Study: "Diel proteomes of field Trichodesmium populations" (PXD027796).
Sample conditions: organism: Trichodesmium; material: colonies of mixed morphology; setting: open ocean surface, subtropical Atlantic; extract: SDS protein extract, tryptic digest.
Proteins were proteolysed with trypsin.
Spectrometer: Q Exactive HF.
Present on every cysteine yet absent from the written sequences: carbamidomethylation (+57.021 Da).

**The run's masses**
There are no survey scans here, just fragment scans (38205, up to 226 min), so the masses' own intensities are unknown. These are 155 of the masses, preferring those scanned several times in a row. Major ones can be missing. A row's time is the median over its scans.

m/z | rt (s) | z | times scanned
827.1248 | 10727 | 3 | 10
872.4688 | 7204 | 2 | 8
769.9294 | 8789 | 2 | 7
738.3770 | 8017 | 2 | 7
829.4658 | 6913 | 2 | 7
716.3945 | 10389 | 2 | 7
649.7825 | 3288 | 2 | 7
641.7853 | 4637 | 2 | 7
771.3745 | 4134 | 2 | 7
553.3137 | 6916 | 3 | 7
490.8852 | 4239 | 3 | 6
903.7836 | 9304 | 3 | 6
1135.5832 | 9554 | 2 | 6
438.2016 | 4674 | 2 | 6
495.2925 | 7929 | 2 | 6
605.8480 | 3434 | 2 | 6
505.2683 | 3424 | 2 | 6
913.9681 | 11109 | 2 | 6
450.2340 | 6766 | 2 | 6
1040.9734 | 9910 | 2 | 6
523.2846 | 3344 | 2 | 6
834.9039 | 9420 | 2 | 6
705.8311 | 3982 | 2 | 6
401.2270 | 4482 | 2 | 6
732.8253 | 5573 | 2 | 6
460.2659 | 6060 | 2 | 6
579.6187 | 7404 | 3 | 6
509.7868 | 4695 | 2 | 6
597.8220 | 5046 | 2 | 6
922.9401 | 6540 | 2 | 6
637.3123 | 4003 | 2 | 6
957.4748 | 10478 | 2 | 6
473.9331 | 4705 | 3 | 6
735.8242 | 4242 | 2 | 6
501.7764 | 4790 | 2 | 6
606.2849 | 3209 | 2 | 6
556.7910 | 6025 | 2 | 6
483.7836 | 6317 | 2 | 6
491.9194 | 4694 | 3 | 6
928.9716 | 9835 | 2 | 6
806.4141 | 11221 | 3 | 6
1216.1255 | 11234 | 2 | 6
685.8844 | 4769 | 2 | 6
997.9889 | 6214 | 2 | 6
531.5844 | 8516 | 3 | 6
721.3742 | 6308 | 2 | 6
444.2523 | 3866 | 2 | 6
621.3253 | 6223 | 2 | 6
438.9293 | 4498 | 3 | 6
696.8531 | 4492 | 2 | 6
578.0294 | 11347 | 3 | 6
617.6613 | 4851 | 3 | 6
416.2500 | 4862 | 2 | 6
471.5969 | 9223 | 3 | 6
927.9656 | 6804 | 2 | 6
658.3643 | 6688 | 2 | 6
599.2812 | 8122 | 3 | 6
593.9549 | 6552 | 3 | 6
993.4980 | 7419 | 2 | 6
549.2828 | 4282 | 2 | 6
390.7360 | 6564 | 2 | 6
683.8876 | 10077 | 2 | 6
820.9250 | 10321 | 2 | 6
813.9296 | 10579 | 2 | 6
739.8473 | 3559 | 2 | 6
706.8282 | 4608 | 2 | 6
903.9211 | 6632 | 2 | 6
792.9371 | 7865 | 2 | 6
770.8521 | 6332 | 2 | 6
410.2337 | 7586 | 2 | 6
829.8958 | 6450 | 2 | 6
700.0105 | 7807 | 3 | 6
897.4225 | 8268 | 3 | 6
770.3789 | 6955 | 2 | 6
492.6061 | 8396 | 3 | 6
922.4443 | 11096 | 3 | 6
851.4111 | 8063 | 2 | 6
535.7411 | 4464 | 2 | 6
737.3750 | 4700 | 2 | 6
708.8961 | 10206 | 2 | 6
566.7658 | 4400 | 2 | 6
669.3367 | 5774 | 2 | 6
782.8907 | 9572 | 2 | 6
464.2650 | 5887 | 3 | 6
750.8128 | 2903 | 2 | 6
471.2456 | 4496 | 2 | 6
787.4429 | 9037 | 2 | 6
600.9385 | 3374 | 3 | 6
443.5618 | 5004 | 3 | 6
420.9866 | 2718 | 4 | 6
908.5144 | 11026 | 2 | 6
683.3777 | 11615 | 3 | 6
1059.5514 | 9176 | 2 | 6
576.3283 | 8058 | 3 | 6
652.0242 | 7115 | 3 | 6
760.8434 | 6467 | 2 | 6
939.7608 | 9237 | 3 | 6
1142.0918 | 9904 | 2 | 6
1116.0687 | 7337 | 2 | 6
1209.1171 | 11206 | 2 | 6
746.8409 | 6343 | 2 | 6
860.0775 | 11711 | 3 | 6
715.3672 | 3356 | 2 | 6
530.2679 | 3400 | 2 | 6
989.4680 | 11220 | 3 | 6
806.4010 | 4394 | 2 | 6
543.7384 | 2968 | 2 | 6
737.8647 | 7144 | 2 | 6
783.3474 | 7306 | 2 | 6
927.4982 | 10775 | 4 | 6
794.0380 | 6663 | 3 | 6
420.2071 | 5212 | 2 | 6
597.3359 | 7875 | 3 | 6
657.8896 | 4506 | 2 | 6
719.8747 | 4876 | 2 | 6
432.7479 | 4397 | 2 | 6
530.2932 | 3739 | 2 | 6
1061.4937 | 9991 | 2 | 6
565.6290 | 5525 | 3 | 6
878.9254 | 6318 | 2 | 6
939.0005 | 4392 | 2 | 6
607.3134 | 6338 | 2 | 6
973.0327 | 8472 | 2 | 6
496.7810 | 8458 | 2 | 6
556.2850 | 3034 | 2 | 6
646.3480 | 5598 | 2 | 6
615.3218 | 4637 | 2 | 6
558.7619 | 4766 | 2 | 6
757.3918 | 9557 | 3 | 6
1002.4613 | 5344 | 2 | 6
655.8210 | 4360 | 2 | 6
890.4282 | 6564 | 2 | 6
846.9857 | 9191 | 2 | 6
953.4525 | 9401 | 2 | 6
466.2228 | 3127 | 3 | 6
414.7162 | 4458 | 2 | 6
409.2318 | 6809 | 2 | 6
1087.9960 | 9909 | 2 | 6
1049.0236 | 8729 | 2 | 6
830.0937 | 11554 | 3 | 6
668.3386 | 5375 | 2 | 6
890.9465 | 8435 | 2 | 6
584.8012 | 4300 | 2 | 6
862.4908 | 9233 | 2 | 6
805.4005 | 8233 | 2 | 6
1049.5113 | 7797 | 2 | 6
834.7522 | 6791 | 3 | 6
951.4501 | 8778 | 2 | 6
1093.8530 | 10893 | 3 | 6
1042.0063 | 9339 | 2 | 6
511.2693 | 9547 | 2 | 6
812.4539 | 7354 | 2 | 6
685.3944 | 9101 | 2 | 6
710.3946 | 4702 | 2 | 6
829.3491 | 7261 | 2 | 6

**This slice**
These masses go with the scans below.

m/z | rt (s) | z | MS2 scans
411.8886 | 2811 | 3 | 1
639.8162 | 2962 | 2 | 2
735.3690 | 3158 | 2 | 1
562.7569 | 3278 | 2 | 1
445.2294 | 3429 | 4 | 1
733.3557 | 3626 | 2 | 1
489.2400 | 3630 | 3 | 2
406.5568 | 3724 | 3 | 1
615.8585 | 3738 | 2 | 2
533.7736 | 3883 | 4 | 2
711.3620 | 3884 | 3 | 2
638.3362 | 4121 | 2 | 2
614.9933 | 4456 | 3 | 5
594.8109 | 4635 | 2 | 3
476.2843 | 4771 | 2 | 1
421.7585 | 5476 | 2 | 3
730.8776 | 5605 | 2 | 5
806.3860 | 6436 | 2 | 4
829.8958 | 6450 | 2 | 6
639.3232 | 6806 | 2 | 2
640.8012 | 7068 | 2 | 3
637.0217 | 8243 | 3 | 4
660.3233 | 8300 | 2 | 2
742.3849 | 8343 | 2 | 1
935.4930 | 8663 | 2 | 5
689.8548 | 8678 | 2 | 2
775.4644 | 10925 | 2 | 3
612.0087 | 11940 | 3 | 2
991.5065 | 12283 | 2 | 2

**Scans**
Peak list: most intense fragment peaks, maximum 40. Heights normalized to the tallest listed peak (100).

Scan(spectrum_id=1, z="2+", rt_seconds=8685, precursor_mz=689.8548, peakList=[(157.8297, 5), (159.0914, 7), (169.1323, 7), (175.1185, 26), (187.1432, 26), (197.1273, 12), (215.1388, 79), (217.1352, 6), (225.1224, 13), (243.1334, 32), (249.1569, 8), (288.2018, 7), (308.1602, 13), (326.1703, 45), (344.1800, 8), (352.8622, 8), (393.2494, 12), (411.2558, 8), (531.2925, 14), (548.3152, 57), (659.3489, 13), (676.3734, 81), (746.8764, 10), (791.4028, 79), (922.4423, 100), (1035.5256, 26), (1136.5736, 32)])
Sequences that fit:
1) ELTLMDQPYIR [near certain]
Assigned peaks:
y(1): 175.12
a(2): 215.14
b(2)-H2O: 225.12
b(2): 243.13
y(2): 288.20
b(3)-H2O: 326.17
b(3): 344.18
y(4)-NH3: 531.29
y(4): 548.32
y(5)-NH3: 659.35
y(5): 676.37
y(6): 791.40
y(7): 922.44
y(8): 1035.53
y(9): 1136.57

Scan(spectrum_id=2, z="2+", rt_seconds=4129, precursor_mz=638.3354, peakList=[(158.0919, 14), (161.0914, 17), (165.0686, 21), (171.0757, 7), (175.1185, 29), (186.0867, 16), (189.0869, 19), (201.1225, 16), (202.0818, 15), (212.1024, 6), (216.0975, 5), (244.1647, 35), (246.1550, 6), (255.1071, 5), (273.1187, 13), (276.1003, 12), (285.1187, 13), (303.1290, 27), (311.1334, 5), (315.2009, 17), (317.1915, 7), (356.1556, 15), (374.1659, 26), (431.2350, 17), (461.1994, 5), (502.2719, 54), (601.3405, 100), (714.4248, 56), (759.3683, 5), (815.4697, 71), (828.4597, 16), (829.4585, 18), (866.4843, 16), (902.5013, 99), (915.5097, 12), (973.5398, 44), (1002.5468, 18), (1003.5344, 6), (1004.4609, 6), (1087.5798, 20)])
Sequences that fit:
1) TSNASTIVANAAR [near certain]
Assigned peaks:
y(1)-NH3: 158.09
a(2): 161.09
b(2)-H2O: 171.08
y(1): 175.12
int NA: 186.09
b(2): 189.09
int SN: 202.08
y(2): 246.16
int SNA-H2O: 255.11
int SNA: 273.12
b(3)-H2O: 285.12
b(3): 303.13
y(3): 317.19
b(4)-H2O: 356.16
b(4): 374.17
y(4): 431.24
b(5): 461.20
y(5): 502.27
y(6): 601.34
y(7): 714.42
y(8): 815.47
y(9): 902.50
y(10): 973.54
y(11): 1087.58

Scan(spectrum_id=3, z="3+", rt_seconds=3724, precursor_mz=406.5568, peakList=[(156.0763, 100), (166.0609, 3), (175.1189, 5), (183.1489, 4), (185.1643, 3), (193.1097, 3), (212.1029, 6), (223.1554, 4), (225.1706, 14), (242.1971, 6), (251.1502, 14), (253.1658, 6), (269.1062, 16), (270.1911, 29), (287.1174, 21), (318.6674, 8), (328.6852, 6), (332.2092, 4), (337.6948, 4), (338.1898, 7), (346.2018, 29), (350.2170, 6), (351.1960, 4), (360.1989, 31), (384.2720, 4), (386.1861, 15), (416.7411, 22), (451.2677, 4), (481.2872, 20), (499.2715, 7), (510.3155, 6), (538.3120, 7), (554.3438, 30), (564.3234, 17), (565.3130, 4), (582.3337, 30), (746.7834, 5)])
Sequences that fit:
1) RLPNTHLVMH [near certain]
Assigned peaks:
y(1): 156.08
b(3)-H2O^2: 175.12
int PN: 212.10
int HL-CO: 223.16
a(2): 242.20
int HL: 251.15
b(2)-NH3: 253.17
y(2)-H2O: 269.11
b(2): 270.19
y(2): 287.12
y(5)^2: 318.67
b(3)-NH3: 350.22
b(6)-H2O^2: 351.20
b(6)^2: 360.20
y(3): 386.19
b(7)^2: 416.74
int THLV: 451.27
b(4): 481.29
y(4): 499.27
a(5): 554.34
b(5)-H2O: 564.32
b(5)-NH3: 565.31
b(5): 582.33

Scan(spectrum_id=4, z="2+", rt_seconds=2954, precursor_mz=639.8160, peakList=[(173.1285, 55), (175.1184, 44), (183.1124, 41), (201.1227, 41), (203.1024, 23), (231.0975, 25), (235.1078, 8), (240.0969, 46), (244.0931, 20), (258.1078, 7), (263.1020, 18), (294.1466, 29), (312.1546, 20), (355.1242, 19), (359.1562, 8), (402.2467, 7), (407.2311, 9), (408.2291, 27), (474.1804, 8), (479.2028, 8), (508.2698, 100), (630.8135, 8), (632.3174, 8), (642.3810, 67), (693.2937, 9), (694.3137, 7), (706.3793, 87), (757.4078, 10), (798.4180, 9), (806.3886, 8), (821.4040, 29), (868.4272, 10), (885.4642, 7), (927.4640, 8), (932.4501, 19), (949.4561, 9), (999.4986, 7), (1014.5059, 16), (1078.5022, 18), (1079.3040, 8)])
Sequences that fit:
1) VTEQDPTTLM[Oxidation]K [near certain]
Assigned peaks:
a(2): 173.13
b(2)-H2O: 183.11
b(2): 201.12
int TT: 203.10
int TE: 231.10
int EQ-H2O: 240.10
int QD: 244.09
int EQ: 258.11
y(2): 294.15
b(3)-H2O: 312.15
int TEQ: 359.16
y(3): 407.23
int TEQD: 474.18
precursor-H2O^2: 630.81
y(6)-CH4SO: 642.38
y(6): 706.38
y(7)-CH4SO: 757.41
y(7): 821.40
y(8)-CH4SO: 885.46
y(8): 949.46
y(9)-CH4SO: 1014.51
y(9): 1078.50

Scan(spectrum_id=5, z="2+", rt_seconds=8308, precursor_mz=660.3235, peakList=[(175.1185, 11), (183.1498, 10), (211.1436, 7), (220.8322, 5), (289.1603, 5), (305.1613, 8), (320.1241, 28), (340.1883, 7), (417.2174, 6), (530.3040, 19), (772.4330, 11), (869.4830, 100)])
Sequences that fit:
1) GDFMPLEIQNR [near certain]
Assigned peaks:
y(1): 175.12
int PL-CO: 183.15
int PL: 211.14
y(2): 289.16
b(3): 320.12
int PLE: 340.19
y(3): 417.22
y(4): 530.30
y(6): 772.43
y(7): 869.48

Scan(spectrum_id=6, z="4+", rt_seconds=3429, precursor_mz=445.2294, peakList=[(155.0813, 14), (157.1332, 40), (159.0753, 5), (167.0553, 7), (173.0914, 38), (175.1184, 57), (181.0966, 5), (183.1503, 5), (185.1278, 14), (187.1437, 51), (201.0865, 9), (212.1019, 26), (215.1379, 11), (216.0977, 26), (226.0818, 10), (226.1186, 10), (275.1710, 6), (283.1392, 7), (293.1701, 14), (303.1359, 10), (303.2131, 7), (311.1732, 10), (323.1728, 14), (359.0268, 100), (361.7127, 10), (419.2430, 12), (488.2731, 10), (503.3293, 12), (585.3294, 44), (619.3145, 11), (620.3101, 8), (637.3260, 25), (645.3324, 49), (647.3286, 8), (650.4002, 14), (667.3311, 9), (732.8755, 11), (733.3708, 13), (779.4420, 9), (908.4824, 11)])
Sequences that fit:
1) IAEPQGHHEEFSIKR [near certain]
Assigned peaks:
a(2): 157.13
y(1): 175.12
b(2): 185.13
int PQG: 283.14
y(2): 303.21
y(4): 503.33
y(10)^2: 620.31
y(5): 650.40
y(12)^2: 732.88
b(7): 733.37
y(6): 779.44
y(7): 908.48

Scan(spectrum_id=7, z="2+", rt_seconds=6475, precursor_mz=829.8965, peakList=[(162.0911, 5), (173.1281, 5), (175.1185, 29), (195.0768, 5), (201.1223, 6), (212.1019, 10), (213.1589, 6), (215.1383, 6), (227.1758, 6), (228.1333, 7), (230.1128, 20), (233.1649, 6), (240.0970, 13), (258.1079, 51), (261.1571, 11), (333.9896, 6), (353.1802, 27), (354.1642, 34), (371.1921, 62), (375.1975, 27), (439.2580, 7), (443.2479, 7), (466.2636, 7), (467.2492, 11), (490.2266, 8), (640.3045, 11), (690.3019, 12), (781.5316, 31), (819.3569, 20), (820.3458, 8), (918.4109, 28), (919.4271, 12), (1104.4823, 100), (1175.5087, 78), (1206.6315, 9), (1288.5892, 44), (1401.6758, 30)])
Sequences that fit:
1) QELLAGEVEAEDAER [near certain]
Assigned peaks:
y(1): 175.12
int LL: 227.18
a(2): 230.11
b(2)-H2O: 240.10
b(2): 258.11
b(3)-H2O: 353.18
b(3)-NH3: 354.16
b(3): 371.19
y(3): 375.20
b(4)-H2O: 466.26
b(4)-NH3: 467.25
y(4): 490.23
y(6): 690.30
y(7): 819.36
y(8): 918.41
y(10): 1104.48
y(11): 1175.51
y(12): 1288.59
y(13): 1401.68

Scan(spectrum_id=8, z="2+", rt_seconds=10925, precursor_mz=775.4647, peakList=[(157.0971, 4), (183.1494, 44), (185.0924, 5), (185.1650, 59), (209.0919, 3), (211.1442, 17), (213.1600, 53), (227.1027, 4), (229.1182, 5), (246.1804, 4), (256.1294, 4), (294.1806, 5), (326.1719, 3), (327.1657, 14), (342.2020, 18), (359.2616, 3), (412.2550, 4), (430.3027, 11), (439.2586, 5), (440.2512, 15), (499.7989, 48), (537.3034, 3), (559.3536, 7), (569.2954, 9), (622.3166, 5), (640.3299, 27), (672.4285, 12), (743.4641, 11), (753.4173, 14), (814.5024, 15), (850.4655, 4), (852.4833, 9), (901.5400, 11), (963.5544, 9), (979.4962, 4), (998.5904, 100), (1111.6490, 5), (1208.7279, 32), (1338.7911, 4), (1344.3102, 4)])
Sequences that fit:
1) IVEPIPSAALEAIVK [near certain]
Assigned peaks:
int PS-CO: 157.10
int PI-CO: 183.15
int PS: 185.09
a(2): 185.17
int EP-H2O: 209.09
int PI: 211.14
b(2): 213.16
int EP: 227.10
int VE: 229.12
y(2): 246.18
int PSA: 256.13
int VEP: 326.17
int PSAA: 327.17
b(3): 342.20
y(3): 359.26
y(4): 430.30
b(4): 439.26
int PSAAL: 440.25
y(10)^2: 499.80
int PIPSAA: 537.30
int PSAALE: 569.30
y(6): 672.43
y(7): 743.46
y(8): 814.50
y(9): 901.54
y(10): 998.59
y(12): 1208.73

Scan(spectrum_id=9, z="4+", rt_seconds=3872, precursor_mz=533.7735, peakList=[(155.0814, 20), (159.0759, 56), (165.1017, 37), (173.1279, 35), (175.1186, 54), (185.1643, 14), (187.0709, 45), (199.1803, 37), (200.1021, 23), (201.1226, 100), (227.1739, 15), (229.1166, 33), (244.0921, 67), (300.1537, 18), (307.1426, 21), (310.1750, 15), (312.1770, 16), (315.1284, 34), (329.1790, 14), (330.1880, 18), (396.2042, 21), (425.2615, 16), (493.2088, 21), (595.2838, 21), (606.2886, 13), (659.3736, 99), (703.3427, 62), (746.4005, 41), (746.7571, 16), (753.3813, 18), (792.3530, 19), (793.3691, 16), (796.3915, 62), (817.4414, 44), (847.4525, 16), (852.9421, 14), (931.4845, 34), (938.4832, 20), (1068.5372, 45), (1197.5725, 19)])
Sequences that fit:
1) AGADIISVHAEHNASPHLHR [near certain]
Assigned peaks:
int AS: 159.08
int IS-CO: 173.13
y(1): 175.12
int AD: 187.07
int II-CO: 199.18
b(3): 200.10
int IS: 201.12
int II: 227.17
int DI: 229.12
int GAD: 244.09
int ADI: 300.15
y(2): 312.18
b(4): 315.13
y(5)^2: 330.19
y(3): 425.26
y(5): 659.37
y(12)^2: 703.34
y(6): 746.40
y(14)^2: 796.39
y(7): 817.44
y(15)^2: 852.94
y(8): 931.48
y(9): 1068.54
y(10): 1197.57

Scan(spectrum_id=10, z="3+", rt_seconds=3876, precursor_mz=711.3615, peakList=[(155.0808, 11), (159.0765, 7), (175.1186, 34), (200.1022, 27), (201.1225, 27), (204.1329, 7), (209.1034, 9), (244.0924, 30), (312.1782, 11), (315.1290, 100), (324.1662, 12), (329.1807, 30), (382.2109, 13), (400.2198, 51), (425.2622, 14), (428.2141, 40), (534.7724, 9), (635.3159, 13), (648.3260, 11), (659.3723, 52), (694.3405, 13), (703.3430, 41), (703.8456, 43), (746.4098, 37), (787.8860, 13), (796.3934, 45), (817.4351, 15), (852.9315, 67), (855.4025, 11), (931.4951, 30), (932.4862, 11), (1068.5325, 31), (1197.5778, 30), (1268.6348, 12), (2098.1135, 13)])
Same neutral mass as scan 9, in a different charge state and at about the same time. Recurring here: scan 9's y(6), y(7), y(8), y(9), y(10), y(12)^2, y(14)^2 and y(15)^2.
Sequences that fit:
1) AGADIISVHAEHNASPHLHR [near certain]
Assigned peaks:
int AS: 159.08
y(1): 175.12
b(3): 200.10
int IS: 201.12
int HA: 209.10
int GAD: 244.09
y(2): 312.18
b(4): 315.13
int SVH: 324.17
y(7)-H2O^2: 400.22
y(3): 425.26
b(5): 428.21
y(9)^2: 534.77
y(5): 659.37
y(12)-H2O^2: 694.34
y(12)^2: 703.34
y(12)^2+i: 703.85
y(6): 746.41
y(14)-NH3^2: 787.89
y(14)^2: 796.39
y(7): 817.44
y(15)^2: 852.93
y(8): 931.50
y(9): 1068.53
y(10): 1197.58
y(11): 1268.63

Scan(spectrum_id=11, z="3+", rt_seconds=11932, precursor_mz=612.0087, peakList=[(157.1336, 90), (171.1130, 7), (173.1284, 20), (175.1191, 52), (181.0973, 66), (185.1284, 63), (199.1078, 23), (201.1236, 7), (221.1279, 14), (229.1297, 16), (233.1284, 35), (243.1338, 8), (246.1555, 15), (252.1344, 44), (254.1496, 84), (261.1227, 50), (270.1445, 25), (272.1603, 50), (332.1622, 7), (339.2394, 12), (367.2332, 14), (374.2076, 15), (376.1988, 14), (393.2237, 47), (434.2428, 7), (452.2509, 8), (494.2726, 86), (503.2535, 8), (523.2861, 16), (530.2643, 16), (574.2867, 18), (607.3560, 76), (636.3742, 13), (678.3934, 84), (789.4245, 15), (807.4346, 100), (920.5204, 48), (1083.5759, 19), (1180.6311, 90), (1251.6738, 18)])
Sequences that fit: unidentified

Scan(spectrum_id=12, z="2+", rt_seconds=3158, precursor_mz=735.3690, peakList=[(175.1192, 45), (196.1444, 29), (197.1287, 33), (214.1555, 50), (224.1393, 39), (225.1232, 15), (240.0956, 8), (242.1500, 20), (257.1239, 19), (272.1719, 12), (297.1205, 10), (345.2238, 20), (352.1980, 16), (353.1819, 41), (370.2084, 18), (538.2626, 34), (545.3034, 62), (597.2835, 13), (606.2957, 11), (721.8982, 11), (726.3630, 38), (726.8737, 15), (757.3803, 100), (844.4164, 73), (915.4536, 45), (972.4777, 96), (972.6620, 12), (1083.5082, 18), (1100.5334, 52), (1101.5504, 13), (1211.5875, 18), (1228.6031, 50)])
Sequences that fit:
1) QLQQGASPDAEAVR [near certain]
Assigned peaks:
y(1): 175.12
a(2): 214.16
b(2)-H2O: 224.14
b(2)-NH3: 225.12
b(2): 242.15
int QQ: 257.12
y(3): 345.22
b(3)-H2O: 352.20
b(3)-NH3: 353.18
b(3): 370.21
b(5)-NH3: 538.26
y(5): 545.30
precursor-H2O^2: 726.36
y(7): 757.38
y(8): 844.42
y(9): 915.45
y(10): 972.48
y(11)-NH3: 1083.51
y(11): 1100.53
y(12): 1228.60

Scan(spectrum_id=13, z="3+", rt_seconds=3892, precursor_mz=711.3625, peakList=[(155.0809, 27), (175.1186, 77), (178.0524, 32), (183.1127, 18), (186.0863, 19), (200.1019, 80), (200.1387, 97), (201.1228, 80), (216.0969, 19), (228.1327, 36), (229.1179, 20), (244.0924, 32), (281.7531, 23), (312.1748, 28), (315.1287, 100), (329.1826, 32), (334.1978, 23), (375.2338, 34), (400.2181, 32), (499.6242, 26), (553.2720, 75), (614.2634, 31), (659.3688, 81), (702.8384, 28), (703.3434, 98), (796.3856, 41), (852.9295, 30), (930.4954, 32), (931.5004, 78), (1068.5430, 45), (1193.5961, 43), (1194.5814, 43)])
Same neutral mass as scan 9, at another charge and at about the same time. The peaks in common include scan 9's b(4), y(1), y(2), y(5), y(9), y(12)^2, y(14)^2 and y(15)^2.
Sequences that fit:
1) AGADIISVHAEHNASPHLHR [near certain]
Assigned peaks:
y(1): 175.12
int IS-H2O: 183.11
int NA: 186.09
b(3): 200.10
int IS: 201.12
int DI: 229.12
int GAD: 244.09
y(2): 312.17
b(4): 315.13
y(7)-H2O^2: 400.22
y(5): 659.37
y(12)^2: 703.34
y(14)^2: 796.39
y(15)^2: 852.93
y(9): 1068.54

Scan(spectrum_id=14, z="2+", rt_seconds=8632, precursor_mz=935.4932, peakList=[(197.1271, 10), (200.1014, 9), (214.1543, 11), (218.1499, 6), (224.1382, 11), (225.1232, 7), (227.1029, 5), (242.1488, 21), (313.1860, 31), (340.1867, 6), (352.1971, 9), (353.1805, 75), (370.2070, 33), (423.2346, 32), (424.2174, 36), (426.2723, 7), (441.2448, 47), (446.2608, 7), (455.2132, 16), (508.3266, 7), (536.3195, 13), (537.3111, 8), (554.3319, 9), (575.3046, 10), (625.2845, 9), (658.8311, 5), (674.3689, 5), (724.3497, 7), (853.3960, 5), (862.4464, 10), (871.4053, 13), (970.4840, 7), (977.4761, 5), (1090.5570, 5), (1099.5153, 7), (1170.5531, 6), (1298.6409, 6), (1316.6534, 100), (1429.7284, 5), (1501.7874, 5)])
Sequences that fit:
1) QLQAIPELDSTVEVEAK [near certain]
Assigned peaks:
int QA: 200.10
a(2): 214.15
y(2): 218.15
b(2)-H2O: 224.14
b(2)-NH3: 225.12
int PE: 227.10
b(2): 242.15
int LQA: 313.19
int IPE: 340.19
b(3)-H2O: 352.20
b(3)-NH3: 353.18
b(3): 370.21
b(4)-H2O: 423.23
b(4)-NH3: 424.22
int LQAI: 426.27
b(4): 441.24
y(4): 446.26
int PELD: 455.21
b(5)-H2O: 536.32
b(5): 554.33
y(5): 575.30
y(12)^2: 658.83
y(6): 674.37
y(8): 862.45
y(9): 977.48
y(10): 1090.56
y(12)-H2O: 1298.64
y(12): 1316.65
y(13): 1429.73

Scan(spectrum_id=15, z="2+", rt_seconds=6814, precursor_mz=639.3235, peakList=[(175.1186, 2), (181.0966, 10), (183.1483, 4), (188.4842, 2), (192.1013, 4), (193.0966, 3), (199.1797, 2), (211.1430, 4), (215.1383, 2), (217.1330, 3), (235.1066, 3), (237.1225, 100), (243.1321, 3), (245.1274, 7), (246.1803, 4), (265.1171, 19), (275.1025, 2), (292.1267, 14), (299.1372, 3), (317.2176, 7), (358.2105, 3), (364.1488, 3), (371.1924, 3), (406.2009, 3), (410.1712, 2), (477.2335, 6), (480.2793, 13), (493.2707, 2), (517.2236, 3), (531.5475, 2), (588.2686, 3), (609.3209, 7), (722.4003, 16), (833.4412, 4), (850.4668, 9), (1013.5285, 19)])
Sequences that fit:
1) TYYQLEYAVK [near certain]
Assigned peaks:
int LE-CO: 215.14
int YA: 235.11
a(2): 237.12
int LE: 243.13
y(2): 246.18
b(2): 265.12
int YQ: 292.13
y(3): 317.22
int EYA: 364.15
int QLE: 371.19
b(3)-H2O: 410.17
int LEYA: 477.23
y(4): 480.28
y(5): 609.32
y(6): 722.40
y(7)-NH3: 833.44
y(7): 850.47
y(8): 1013.53

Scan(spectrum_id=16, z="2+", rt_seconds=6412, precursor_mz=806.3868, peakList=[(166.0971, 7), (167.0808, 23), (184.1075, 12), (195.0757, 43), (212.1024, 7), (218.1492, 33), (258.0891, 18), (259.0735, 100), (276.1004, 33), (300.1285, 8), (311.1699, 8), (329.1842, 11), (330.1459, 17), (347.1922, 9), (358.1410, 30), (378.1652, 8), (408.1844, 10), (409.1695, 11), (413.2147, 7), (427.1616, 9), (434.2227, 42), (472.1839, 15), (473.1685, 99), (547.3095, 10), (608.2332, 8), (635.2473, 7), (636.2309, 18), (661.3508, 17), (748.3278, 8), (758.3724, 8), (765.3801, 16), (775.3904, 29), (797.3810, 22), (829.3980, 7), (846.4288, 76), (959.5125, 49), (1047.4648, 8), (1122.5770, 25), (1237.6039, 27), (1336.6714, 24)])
Sequences that fit:
1) QM[Oxidation]VDYLANNLSEAK [near certain]
Assigned peaks:
b(2)-CH4SO: 212.10
y(2): 218.15
b(2)-H2O: 258.09
b(2)-NH3: 259.07
b(2): 276.10
int ANN: 300.13
b(3)-CH4SO: 311.17
y(3)-H2O: 329.18
y(3): 347.19
b(3)-NH3: 358.14
int VDY: 378.17
int LANN: 413.21
y(4): 434.22
b(4)-H2O: 472.18
b(4)-NH3: 473.17
y(5): 547.31
b(5)-H2O: 635.25
b(5)-NH3: 636.23
y(6): 661.35
b(6)-H2O: 748.33
y(7)-NH3: 758.37
y(7): 775.39
precursor-H2O^2: 797.38
y(8)-NH3: 829.40
y(8): 846.43
y(9): 959.51
y(10): 1122.58
y(11): 1237.60
y(12): 1336.67

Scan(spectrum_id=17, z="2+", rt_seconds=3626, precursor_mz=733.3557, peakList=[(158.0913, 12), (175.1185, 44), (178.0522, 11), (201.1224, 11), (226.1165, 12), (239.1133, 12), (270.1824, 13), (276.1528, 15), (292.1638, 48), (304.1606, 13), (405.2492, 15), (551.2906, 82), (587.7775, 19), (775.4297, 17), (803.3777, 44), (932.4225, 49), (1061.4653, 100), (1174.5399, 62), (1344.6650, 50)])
Sequences that fit:
1) YKIEEHDYNVR [near certain]
Assigned peaks:
y(1)-NH3: 158.09
y(1): 175.12
b(2): 292.16
b(3): 405.25
y(4): 551.29
y(9)^2: 587.78
y(6): 803.38
y(7): 932.42
y(8): 1061.47
y(9): 1174.54

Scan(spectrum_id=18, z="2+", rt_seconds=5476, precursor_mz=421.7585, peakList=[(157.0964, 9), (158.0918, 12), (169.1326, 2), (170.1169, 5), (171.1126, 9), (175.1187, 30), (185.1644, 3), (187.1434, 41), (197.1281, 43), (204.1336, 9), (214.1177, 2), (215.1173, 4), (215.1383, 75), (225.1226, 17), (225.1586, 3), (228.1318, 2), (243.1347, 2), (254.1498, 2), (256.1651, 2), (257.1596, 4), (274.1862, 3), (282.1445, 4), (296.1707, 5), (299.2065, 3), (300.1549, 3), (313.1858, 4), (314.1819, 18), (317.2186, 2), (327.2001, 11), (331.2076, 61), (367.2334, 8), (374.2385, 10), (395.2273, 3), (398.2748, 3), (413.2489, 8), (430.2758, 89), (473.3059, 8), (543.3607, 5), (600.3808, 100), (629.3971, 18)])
Sequences that fit:
1) EIGLVGVR [near certain]
Assigned peaks:
int VG: 157.10
y(1)-NH3: 158.09
int IG: 171.11
y(1): 175.12
a(2): 215.14
b(2)-H2O: 225.12
b(2): 243.13
int VGV: 256.17
y(2)-NH3: 257.16
y(2): 274.19
b(3)-H2O: 282.14
b(3): 300.15
y(3)-NH3: 314.18
int GLVG: 327.20
y(3): 331.21
b(4)-H2O: 395.23
y(4): 430.28
y(5): 543.36
y(6): 600.38

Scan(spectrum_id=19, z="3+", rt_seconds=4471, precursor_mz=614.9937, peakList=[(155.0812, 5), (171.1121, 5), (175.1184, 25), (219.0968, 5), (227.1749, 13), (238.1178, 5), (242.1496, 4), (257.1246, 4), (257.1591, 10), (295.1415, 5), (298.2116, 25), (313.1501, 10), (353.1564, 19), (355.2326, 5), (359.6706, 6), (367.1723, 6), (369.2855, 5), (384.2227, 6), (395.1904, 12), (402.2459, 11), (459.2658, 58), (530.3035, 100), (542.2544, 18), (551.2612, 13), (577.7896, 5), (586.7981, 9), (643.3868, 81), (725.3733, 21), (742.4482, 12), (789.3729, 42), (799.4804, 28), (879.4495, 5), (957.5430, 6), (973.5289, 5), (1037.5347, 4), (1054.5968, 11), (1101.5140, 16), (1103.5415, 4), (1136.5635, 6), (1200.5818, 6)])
Sequences that fit:
1) VM[Oxidation]M[Oxidation]RPAAPGTGVIAGGAVR [toss-up]
2) VMM[Oxidation]RP[Oxidation]AAPGTGVIAGGAVR [long shot]
3) VM[Oxidation]MRP[Oxidation]AAPGTGVIAGGAVR [long shot]
The peaks do not settle the modification site.
Assigned peaks, assuming the first:
int PG: 155.08
int AV: 171.11
y(1): 175.12
int IAG: 242.15
int AGGA: 257.12
y(2)-NH3: 257.16
int PGTG: 313.15
b(6)^2: 359.67
b(7)^2: 395.19
y(4): 402.25
y(5): 459.27
y(6): 530.30
b(11)-H2O^2: 542.25
b(11)^2: 551.26
y(7): 643.39
b(7)-CH4SO: 725.37
y(8): 742.45
b(7): 789.37
y(9): 799.48
b(9)-CH4SO: 879.45
y(11): 957.54
y(12): 1054.60
b(11): 1101.51
b(12): 1200.58

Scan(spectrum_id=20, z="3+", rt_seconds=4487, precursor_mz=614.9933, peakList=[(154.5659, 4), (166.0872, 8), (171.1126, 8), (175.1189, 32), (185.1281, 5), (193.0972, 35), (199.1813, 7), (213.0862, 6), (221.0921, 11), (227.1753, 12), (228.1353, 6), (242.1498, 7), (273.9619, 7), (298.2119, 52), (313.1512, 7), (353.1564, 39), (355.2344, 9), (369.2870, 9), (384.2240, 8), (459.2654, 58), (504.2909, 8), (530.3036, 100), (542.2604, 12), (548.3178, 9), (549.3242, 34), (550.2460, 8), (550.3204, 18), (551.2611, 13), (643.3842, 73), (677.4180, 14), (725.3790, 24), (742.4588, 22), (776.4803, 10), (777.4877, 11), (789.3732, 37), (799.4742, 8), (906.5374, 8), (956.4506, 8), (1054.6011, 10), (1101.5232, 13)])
Sequences that fit:
1) VMM[Dioxidation]RPAAPGTGVIAGGAVR [long shot]
2) VM[Dioxidation]MRPAAPGTGVIAGGAVR [long shot]
3) VM[Oxidation]MRPASPGTGVIAGGAVR [long shot]
Assigned peaks, assuming the first:
int AV: 171.11
y(1): 175.12
int IA: 185.13
int GAV: 228.14
int IAG: 242.15
int PGTG: 313.15
y(5): 459.27
y(6): 530.30
b(11)-H2O^2: 542.26
b(4): 550.25
b(11)^2: 551.26
y(7): 643.38
y(8): 742.46
b(7): 789.37
y(9): 799.47
y(12): 1054.60
b(11): 1101.52

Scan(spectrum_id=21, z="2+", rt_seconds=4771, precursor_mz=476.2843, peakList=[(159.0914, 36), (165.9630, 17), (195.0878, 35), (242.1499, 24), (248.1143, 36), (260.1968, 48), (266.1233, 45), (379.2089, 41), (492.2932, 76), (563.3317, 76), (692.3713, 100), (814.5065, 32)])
Sequences that fit:
1) HQIIAELK [near certain]
Assigned peaks:
int QI: 242.15
b(2)-H2O: 248.11
y(2): 260.20
b(2): 266.12
b(3): 379.21
b(4): 492.29
b(5): 563.33
b(6): 692.37
y(7): 814.51

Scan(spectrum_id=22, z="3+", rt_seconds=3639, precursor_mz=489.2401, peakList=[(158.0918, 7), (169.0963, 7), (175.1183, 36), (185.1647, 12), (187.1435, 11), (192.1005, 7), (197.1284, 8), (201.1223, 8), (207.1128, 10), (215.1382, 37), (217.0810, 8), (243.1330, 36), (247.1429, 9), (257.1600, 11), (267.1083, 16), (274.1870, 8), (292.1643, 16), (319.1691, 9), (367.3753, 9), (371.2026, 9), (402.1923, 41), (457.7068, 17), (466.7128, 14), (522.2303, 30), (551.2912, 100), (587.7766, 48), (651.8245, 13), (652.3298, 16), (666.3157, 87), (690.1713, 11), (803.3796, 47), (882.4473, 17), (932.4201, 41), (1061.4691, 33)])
Same neutral mass as scan 17, in a different charge state and at about the same time. The peaks in common include that scan's b(2), y(1), y(4), y(6), y(7), y(8) and y(9)^2.
Sequences that fit:
1) YKIEEHDYNVR [near certain]
Assigned peaks:
y(1)-NH3: 158.09
y(1): 175.12
int IE-CO: 215.14
int IE: 243.13
y(2)-NH3: 257.16
int EH: 267.11
y(2): 274.19
b(2): 292.16
y(3)-NH3: 371.20
y(6)^2: 402.19
y(7)-H2O^2: 457.71
y(7)^2: 466.71
y(8)-H2O^2: 522.23
y(4): 551.29
y(9)^2: 587.78
y(10)^2: 651.82
y(10)^2+i: 652.33
y(5): 666.32
y(6): 803.38
y(7): 932.42
y(8): 1061.47

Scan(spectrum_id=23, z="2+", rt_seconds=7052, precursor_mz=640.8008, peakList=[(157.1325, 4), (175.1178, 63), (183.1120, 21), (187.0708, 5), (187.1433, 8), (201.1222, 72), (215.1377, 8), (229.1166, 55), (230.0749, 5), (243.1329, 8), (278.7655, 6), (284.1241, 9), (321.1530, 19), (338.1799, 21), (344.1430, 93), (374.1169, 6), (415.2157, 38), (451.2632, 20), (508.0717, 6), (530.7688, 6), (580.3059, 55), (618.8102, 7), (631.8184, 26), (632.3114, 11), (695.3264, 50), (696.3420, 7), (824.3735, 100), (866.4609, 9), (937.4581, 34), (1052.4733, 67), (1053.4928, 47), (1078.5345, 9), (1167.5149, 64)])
Sequences that fit:
1) IDDIEDEIYR [near certain]
Assigned peaks:
y(1): 175.12
a(2): 201.12
int IE-CO: 215.14
b(2): 229.12
int IE: 243.13
y(2)-NH3: 321.15
y(2): 338.18
b(3): 344.14
int EDE: 374.12
y(3): 451.26
y(4): 580.31
y(5): 695.33
y(6): 824.37
y(7): 937.46
y(8): 1052.47
y(9): 1167.51

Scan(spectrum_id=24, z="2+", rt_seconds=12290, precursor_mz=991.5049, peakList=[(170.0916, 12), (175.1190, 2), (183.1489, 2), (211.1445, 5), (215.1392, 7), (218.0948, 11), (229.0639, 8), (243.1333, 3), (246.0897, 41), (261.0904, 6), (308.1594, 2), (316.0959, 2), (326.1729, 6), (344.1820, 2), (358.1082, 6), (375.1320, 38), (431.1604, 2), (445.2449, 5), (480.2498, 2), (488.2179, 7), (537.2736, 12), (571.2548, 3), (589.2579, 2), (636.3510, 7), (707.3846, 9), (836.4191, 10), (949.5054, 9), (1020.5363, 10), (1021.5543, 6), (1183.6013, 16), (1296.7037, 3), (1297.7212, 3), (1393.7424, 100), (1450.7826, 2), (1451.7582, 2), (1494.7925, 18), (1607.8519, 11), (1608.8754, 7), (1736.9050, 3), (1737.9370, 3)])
Sequences that fit:
1) NMELTPIYAIEAVGSFAR [near certain]
Assigned peaks:
y(1): 175.12
int PI-CO: 183.15
int PI: 211.14
int LT: 215.14
a(2): 218.09
b(2)-NH3: 229.06
int EL: 243.13
b(2): 246.09
int ME: 261.09
int ELT: 344.18
b(3)-NH3: 358.11
b(3): 375.13
int PIYA: 445.24
y(4): 480.25
b(4): 488.22
y(5): 537.27
b(5)-H2O: 571.25
b(5): 589.26
y(6): 636.35
y(7): 707.38
y(8): 836.42
y(9): 949.51
y(10): 1020.54
y(11): 1183.60
y(12): 1296.70
y(13): 1393.74
y(14): 1494.79
y(15): 1607.85
y(16): 1736.91

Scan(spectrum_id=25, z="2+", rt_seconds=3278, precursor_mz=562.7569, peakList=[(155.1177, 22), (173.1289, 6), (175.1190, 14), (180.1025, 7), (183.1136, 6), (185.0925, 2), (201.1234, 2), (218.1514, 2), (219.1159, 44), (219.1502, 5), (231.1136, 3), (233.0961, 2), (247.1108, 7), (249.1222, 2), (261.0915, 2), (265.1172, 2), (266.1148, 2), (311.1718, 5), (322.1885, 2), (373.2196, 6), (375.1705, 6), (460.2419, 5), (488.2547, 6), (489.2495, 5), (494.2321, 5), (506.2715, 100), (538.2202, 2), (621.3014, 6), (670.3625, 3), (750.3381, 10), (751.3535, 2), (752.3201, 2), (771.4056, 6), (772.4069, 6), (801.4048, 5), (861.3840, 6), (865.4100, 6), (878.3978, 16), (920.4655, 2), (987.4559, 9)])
Sequences that fit:
1) M[Oxidation]VQEDPSFR [near certain]
Assigned peaks:
y(1): 175.12
b(2)-CH4SO: 183.11
int PS: 185.09
a(2): 219.12
b(2): 247.11
b(3)-CH4SO: 311.17
y(2): 322.19
b(3): 375.17
y(4)-H2O: 488.25
y(4)-NH3: 489.25
y(4): 506.27
y(5): 621.30
y(6): 750.34
y(7)-NH3: 861.38
y(7): 878.40

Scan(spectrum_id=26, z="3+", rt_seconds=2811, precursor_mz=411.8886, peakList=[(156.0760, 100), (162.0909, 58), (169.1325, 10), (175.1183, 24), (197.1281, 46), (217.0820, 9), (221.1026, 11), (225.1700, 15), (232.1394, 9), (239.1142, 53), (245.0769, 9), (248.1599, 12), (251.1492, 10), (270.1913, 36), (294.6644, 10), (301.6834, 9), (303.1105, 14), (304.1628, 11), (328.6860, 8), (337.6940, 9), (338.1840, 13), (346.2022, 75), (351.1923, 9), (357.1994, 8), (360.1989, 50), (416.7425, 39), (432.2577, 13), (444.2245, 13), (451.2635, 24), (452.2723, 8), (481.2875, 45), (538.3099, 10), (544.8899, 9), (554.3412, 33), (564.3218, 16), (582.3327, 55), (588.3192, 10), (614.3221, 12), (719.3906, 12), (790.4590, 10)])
Relative to scan 3, the neutral mass is about 16.00 Da heavier. Shared peaks include that scan's b(2), b(4), b(5), b(6)^2, b(7)^2 and y(1). Moved by the same mass: scan 3's y(2) to 303.11.
Sequences that fit:
1) RLPNTHLVM[Oxidation]H [near certain]
Assigned peaks:
y(1): 156.08
b(3)-H2O^2: 175.12
b(4)-H2O^2: 232.14
y(2)-CH4SO: 239.11
int HL: 251.15
b(2): 270.19
y(2): 303.11
b(6)-H2O^2: 351.19
b(6)^2: 360.20
b(7)^2: 416.74
y(4)-CH4SO: 451.26
b(4): 481.29
a(5): 554.34
b(5)-H2O: 564.32
b(5): 582.33
y(5)-CH4SO: 588.32
b(6): 719.39

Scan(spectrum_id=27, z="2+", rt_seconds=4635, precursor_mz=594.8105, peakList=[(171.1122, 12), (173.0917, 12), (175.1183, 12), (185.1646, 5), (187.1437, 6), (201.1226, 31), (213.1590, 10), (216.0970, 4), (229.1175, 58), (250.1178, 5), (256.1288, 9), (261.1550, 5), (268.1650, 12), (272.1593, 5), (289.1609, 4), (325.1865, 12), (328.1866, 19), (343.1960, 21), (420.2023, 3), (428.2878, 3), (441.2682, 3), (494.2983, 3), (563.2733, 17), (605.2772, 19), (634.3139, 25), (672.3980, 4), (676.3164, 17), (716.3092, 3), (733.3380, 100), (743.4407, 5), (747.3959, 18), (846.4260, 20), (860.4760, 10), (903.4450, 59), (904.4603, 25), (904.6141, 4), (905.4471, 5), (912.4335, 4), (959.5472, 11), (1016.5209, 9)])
Sequences that fit:
1) ATLGIGAGQMNR [near certain]
Assigned peaks:
int LG: 171.11
b(2): 173.09
y(1): 175.12
b(3)-H2O: 268.17
int TLG: 272.16
y(2): 289.16
b(4)-H2O: 325.19
b(4): 343.20
y(3): 420.20
y(5): 605.28
y(6): 676.32
y(7)-NH3: 716.31
y(7): 733.34
y(8): 846.43
y(9): 903.45
y(10): 1016.52

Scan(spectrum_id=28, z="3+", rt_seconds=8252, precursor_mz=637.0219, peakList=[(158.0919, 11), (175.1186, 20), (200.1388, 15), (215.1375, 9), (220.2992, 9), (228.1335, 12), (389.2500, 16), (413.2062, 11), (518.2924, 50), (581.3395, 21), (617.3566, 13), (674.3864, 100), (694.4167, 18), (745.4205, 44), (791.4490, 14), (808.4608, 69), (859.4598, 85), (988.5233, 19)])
Sequences that fit:
1) KPNLAGLNLENAGVETLR [near certain]
Assigned peaks:
y(1)-NH3: 158.09
y(1): 175.12
int NL-CO: 200.14
int TL: 215.14
int NL: 228.13
y(3): 389.25
y(4): 518.29
b(6): 581.34
y(5): 617.36
y(6): 674.39
b(7): 694.42
y(7): 745.42
b(8)-NH3: 791.45
b(8): 808.46
y(8): 859.46

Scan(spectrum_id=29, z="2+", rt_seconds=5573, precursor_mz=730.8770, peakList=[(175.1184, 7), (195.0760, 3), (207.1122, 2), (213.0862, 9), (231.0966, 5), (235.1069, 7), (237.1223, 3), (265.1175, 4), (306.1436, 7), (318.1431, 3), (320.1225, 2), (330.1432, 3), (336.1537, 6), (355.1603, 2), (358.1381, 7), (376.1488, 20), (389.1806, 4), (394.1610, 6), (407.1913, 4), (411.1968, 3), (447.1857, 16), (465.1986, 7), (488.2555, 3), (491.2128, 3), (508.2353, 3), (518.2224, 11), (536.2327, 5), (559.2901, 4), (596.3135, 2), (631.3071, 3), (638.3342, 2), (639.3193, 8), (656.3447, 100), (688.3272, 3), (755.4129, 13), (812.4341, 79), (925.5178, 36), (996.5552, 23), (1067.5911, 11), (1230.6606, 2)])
Sequences that fit:
1) ETYAALGVPAGNAAR [near certain]
Assigned peaks:
y(1): 175.12
int YA-CO: 207.11
b(2)-H2O: 213.09
b(2): 231.10
int YA: 235.11
int TY-CO: 237.12
int TY: 265.12
int YAA: 306.14
int TYA-H2O: 318.14
int TYA: 336.15
b(3)-H2O: 376.15
b(3): 394.16
int TYAA: 407.19
int PAGNA: 411.20
b(4)-H2O: 447.19
b(4): 465.20
y(5): 488.26
a(5): 508.24
b(5)-H2O: 518.22
b(5): 536.23
y(6): 559.29
b(6)-H2O: 631.31
y(7)-NH3: 639.32
y(7): 656.34
b(7)-H2O: 688.33
y(8): 755.41
y(9): 812.43
y(10): 925.52
y(11): 996.56
y(12): 1067.59
y(13): 1230.66

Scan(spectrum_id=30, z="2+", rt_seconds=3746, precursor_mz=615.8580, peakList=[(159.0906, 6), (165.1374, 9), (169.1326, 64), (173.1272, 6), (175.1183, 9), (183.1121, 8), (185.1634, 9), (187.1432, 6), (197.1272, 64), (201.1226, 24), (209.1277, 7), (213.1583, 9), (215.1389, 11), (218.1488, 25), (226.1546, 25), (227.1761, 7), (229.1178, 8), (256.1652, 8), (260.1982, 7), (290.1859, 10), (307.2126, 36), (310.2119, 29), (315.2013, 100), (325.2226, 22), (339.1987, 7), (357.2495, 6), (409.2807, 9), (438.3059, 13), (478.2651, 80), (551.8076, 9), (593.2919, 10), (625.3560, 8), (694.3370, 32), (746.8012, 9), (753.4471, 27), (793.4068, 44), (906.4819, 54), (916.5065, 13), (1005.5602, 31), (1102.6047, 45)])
Sequences that fit:
1) KPVIVTDYPAK [near certain]
Assigned peaks:
int PV-CO: 169.13
int VI-CO: 185.16
int PV: 197.13
y(2)-NH3: 201.12
b(2)-NH3: 209.13
int VI: 213.16
y(2): 218.15
b(2): 226.15
b(3)-H2O: 307.21
int PVI: 310.21
y(3): 315.20
b(3): 325.22
int PVIV: 409.28
b(4): 438.31
y(4): 478.27
y(10)^2: 551.81
y(5): 593.29
int PVIVTD: 625.36
y(6): 694.34
b(7): 753.45
y(7): 793.41
y(8): 906.48
b(8): 916.51
y(9): 1005.56
y(10): 1102.60

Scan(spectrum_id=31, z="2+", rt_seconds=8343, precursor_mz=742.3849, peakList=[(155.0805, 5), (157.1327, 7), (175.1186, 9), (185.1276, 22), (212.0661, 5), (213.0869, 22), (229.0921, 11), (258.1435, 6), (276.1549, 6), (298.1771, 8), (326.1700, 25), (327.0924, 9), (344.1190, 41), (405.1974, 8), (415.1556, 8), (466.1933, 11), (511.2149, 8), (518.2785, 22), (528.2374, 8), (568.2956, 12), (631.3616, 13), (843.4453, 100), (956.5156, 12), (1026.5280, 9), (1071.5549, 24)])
Sequences that fit:
1) IANNDIPDILEEK [near certain]
Assigned peaks:
a(2): 157.13
b(2): 185.13
int PD: 213.09
int NN: 229.09
y(2)-H2O: 258.14
y(2): 276.15
int DIP: 326.17
int NND: 344.12
y(3): 405.20
int ANND: 415.16
b(5)-NH3: 511.21
y(4): 518.28
b(5): 528.24
int PDILE: 568.30
y(5): 631.36
y(7): 843.45
y(8): 956.52
y(9): 1071.55

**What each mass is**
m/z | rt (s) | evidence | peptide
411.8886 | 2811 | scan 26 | RLPNTHLVM[Oxidation]H
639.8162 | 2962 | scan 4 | VTEQDPTTLM[Oxidation]K
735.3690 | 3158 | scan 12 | QLQQGASPDAEAVR
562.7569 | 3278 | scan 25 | M[Oxidation]VQEDPSFR
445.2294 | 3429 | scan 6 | IAEPQGHHEEFSIKR
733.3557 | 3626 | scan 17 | YKIEEHDYNVR
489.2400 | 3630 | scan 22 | YKIEEHDYNVR
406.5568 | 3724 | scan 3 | RLPNTHLVMH
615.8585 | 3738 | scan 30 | KPVIVTDYPAK
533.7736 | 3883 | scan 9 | AGADIISVHAEHNASPHLHR
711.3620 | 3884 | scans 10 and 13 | AGADIISVHAEHNASPHLHR
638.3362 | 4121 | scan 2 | TSNASTIVANAAR
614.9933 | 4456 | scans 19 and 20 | VM[Oxidation]M[Oxidation]RPAAPGTGVIAGGAVR (uncertain)
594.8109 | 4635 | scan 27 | ATLGIGAGQMNR
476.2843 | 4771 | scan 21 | HQIIAELK
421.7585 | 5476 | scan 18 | EIGLVGVR
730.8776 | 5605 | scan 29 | ETYAALGVPAGNAAR
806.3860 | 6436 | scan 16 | QM[Oxidation]VDYLANNLSEAK
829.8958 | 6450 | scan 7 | QELLAGEVEAEDAER
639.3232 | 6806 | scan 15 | TYYQLEYAVK
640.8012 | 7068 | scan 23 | IDDIEDEIYR
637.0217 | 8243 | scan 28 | KPNLAGLNLENAGVETLR
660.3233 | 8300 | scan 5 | GDFMPLEIQNR
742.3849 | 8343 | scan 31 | IANNDIPDILEEK
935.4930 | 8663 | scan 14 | QLQAIPELDSTVEVEAK
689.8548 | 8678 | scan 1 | ELTLMDQPYIR
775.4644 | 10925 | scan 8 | IVEPIPSAALEAIVK
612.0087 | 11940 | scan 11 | not assigned
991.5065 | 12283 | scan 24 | NMELTPIYAIEAVGSFAR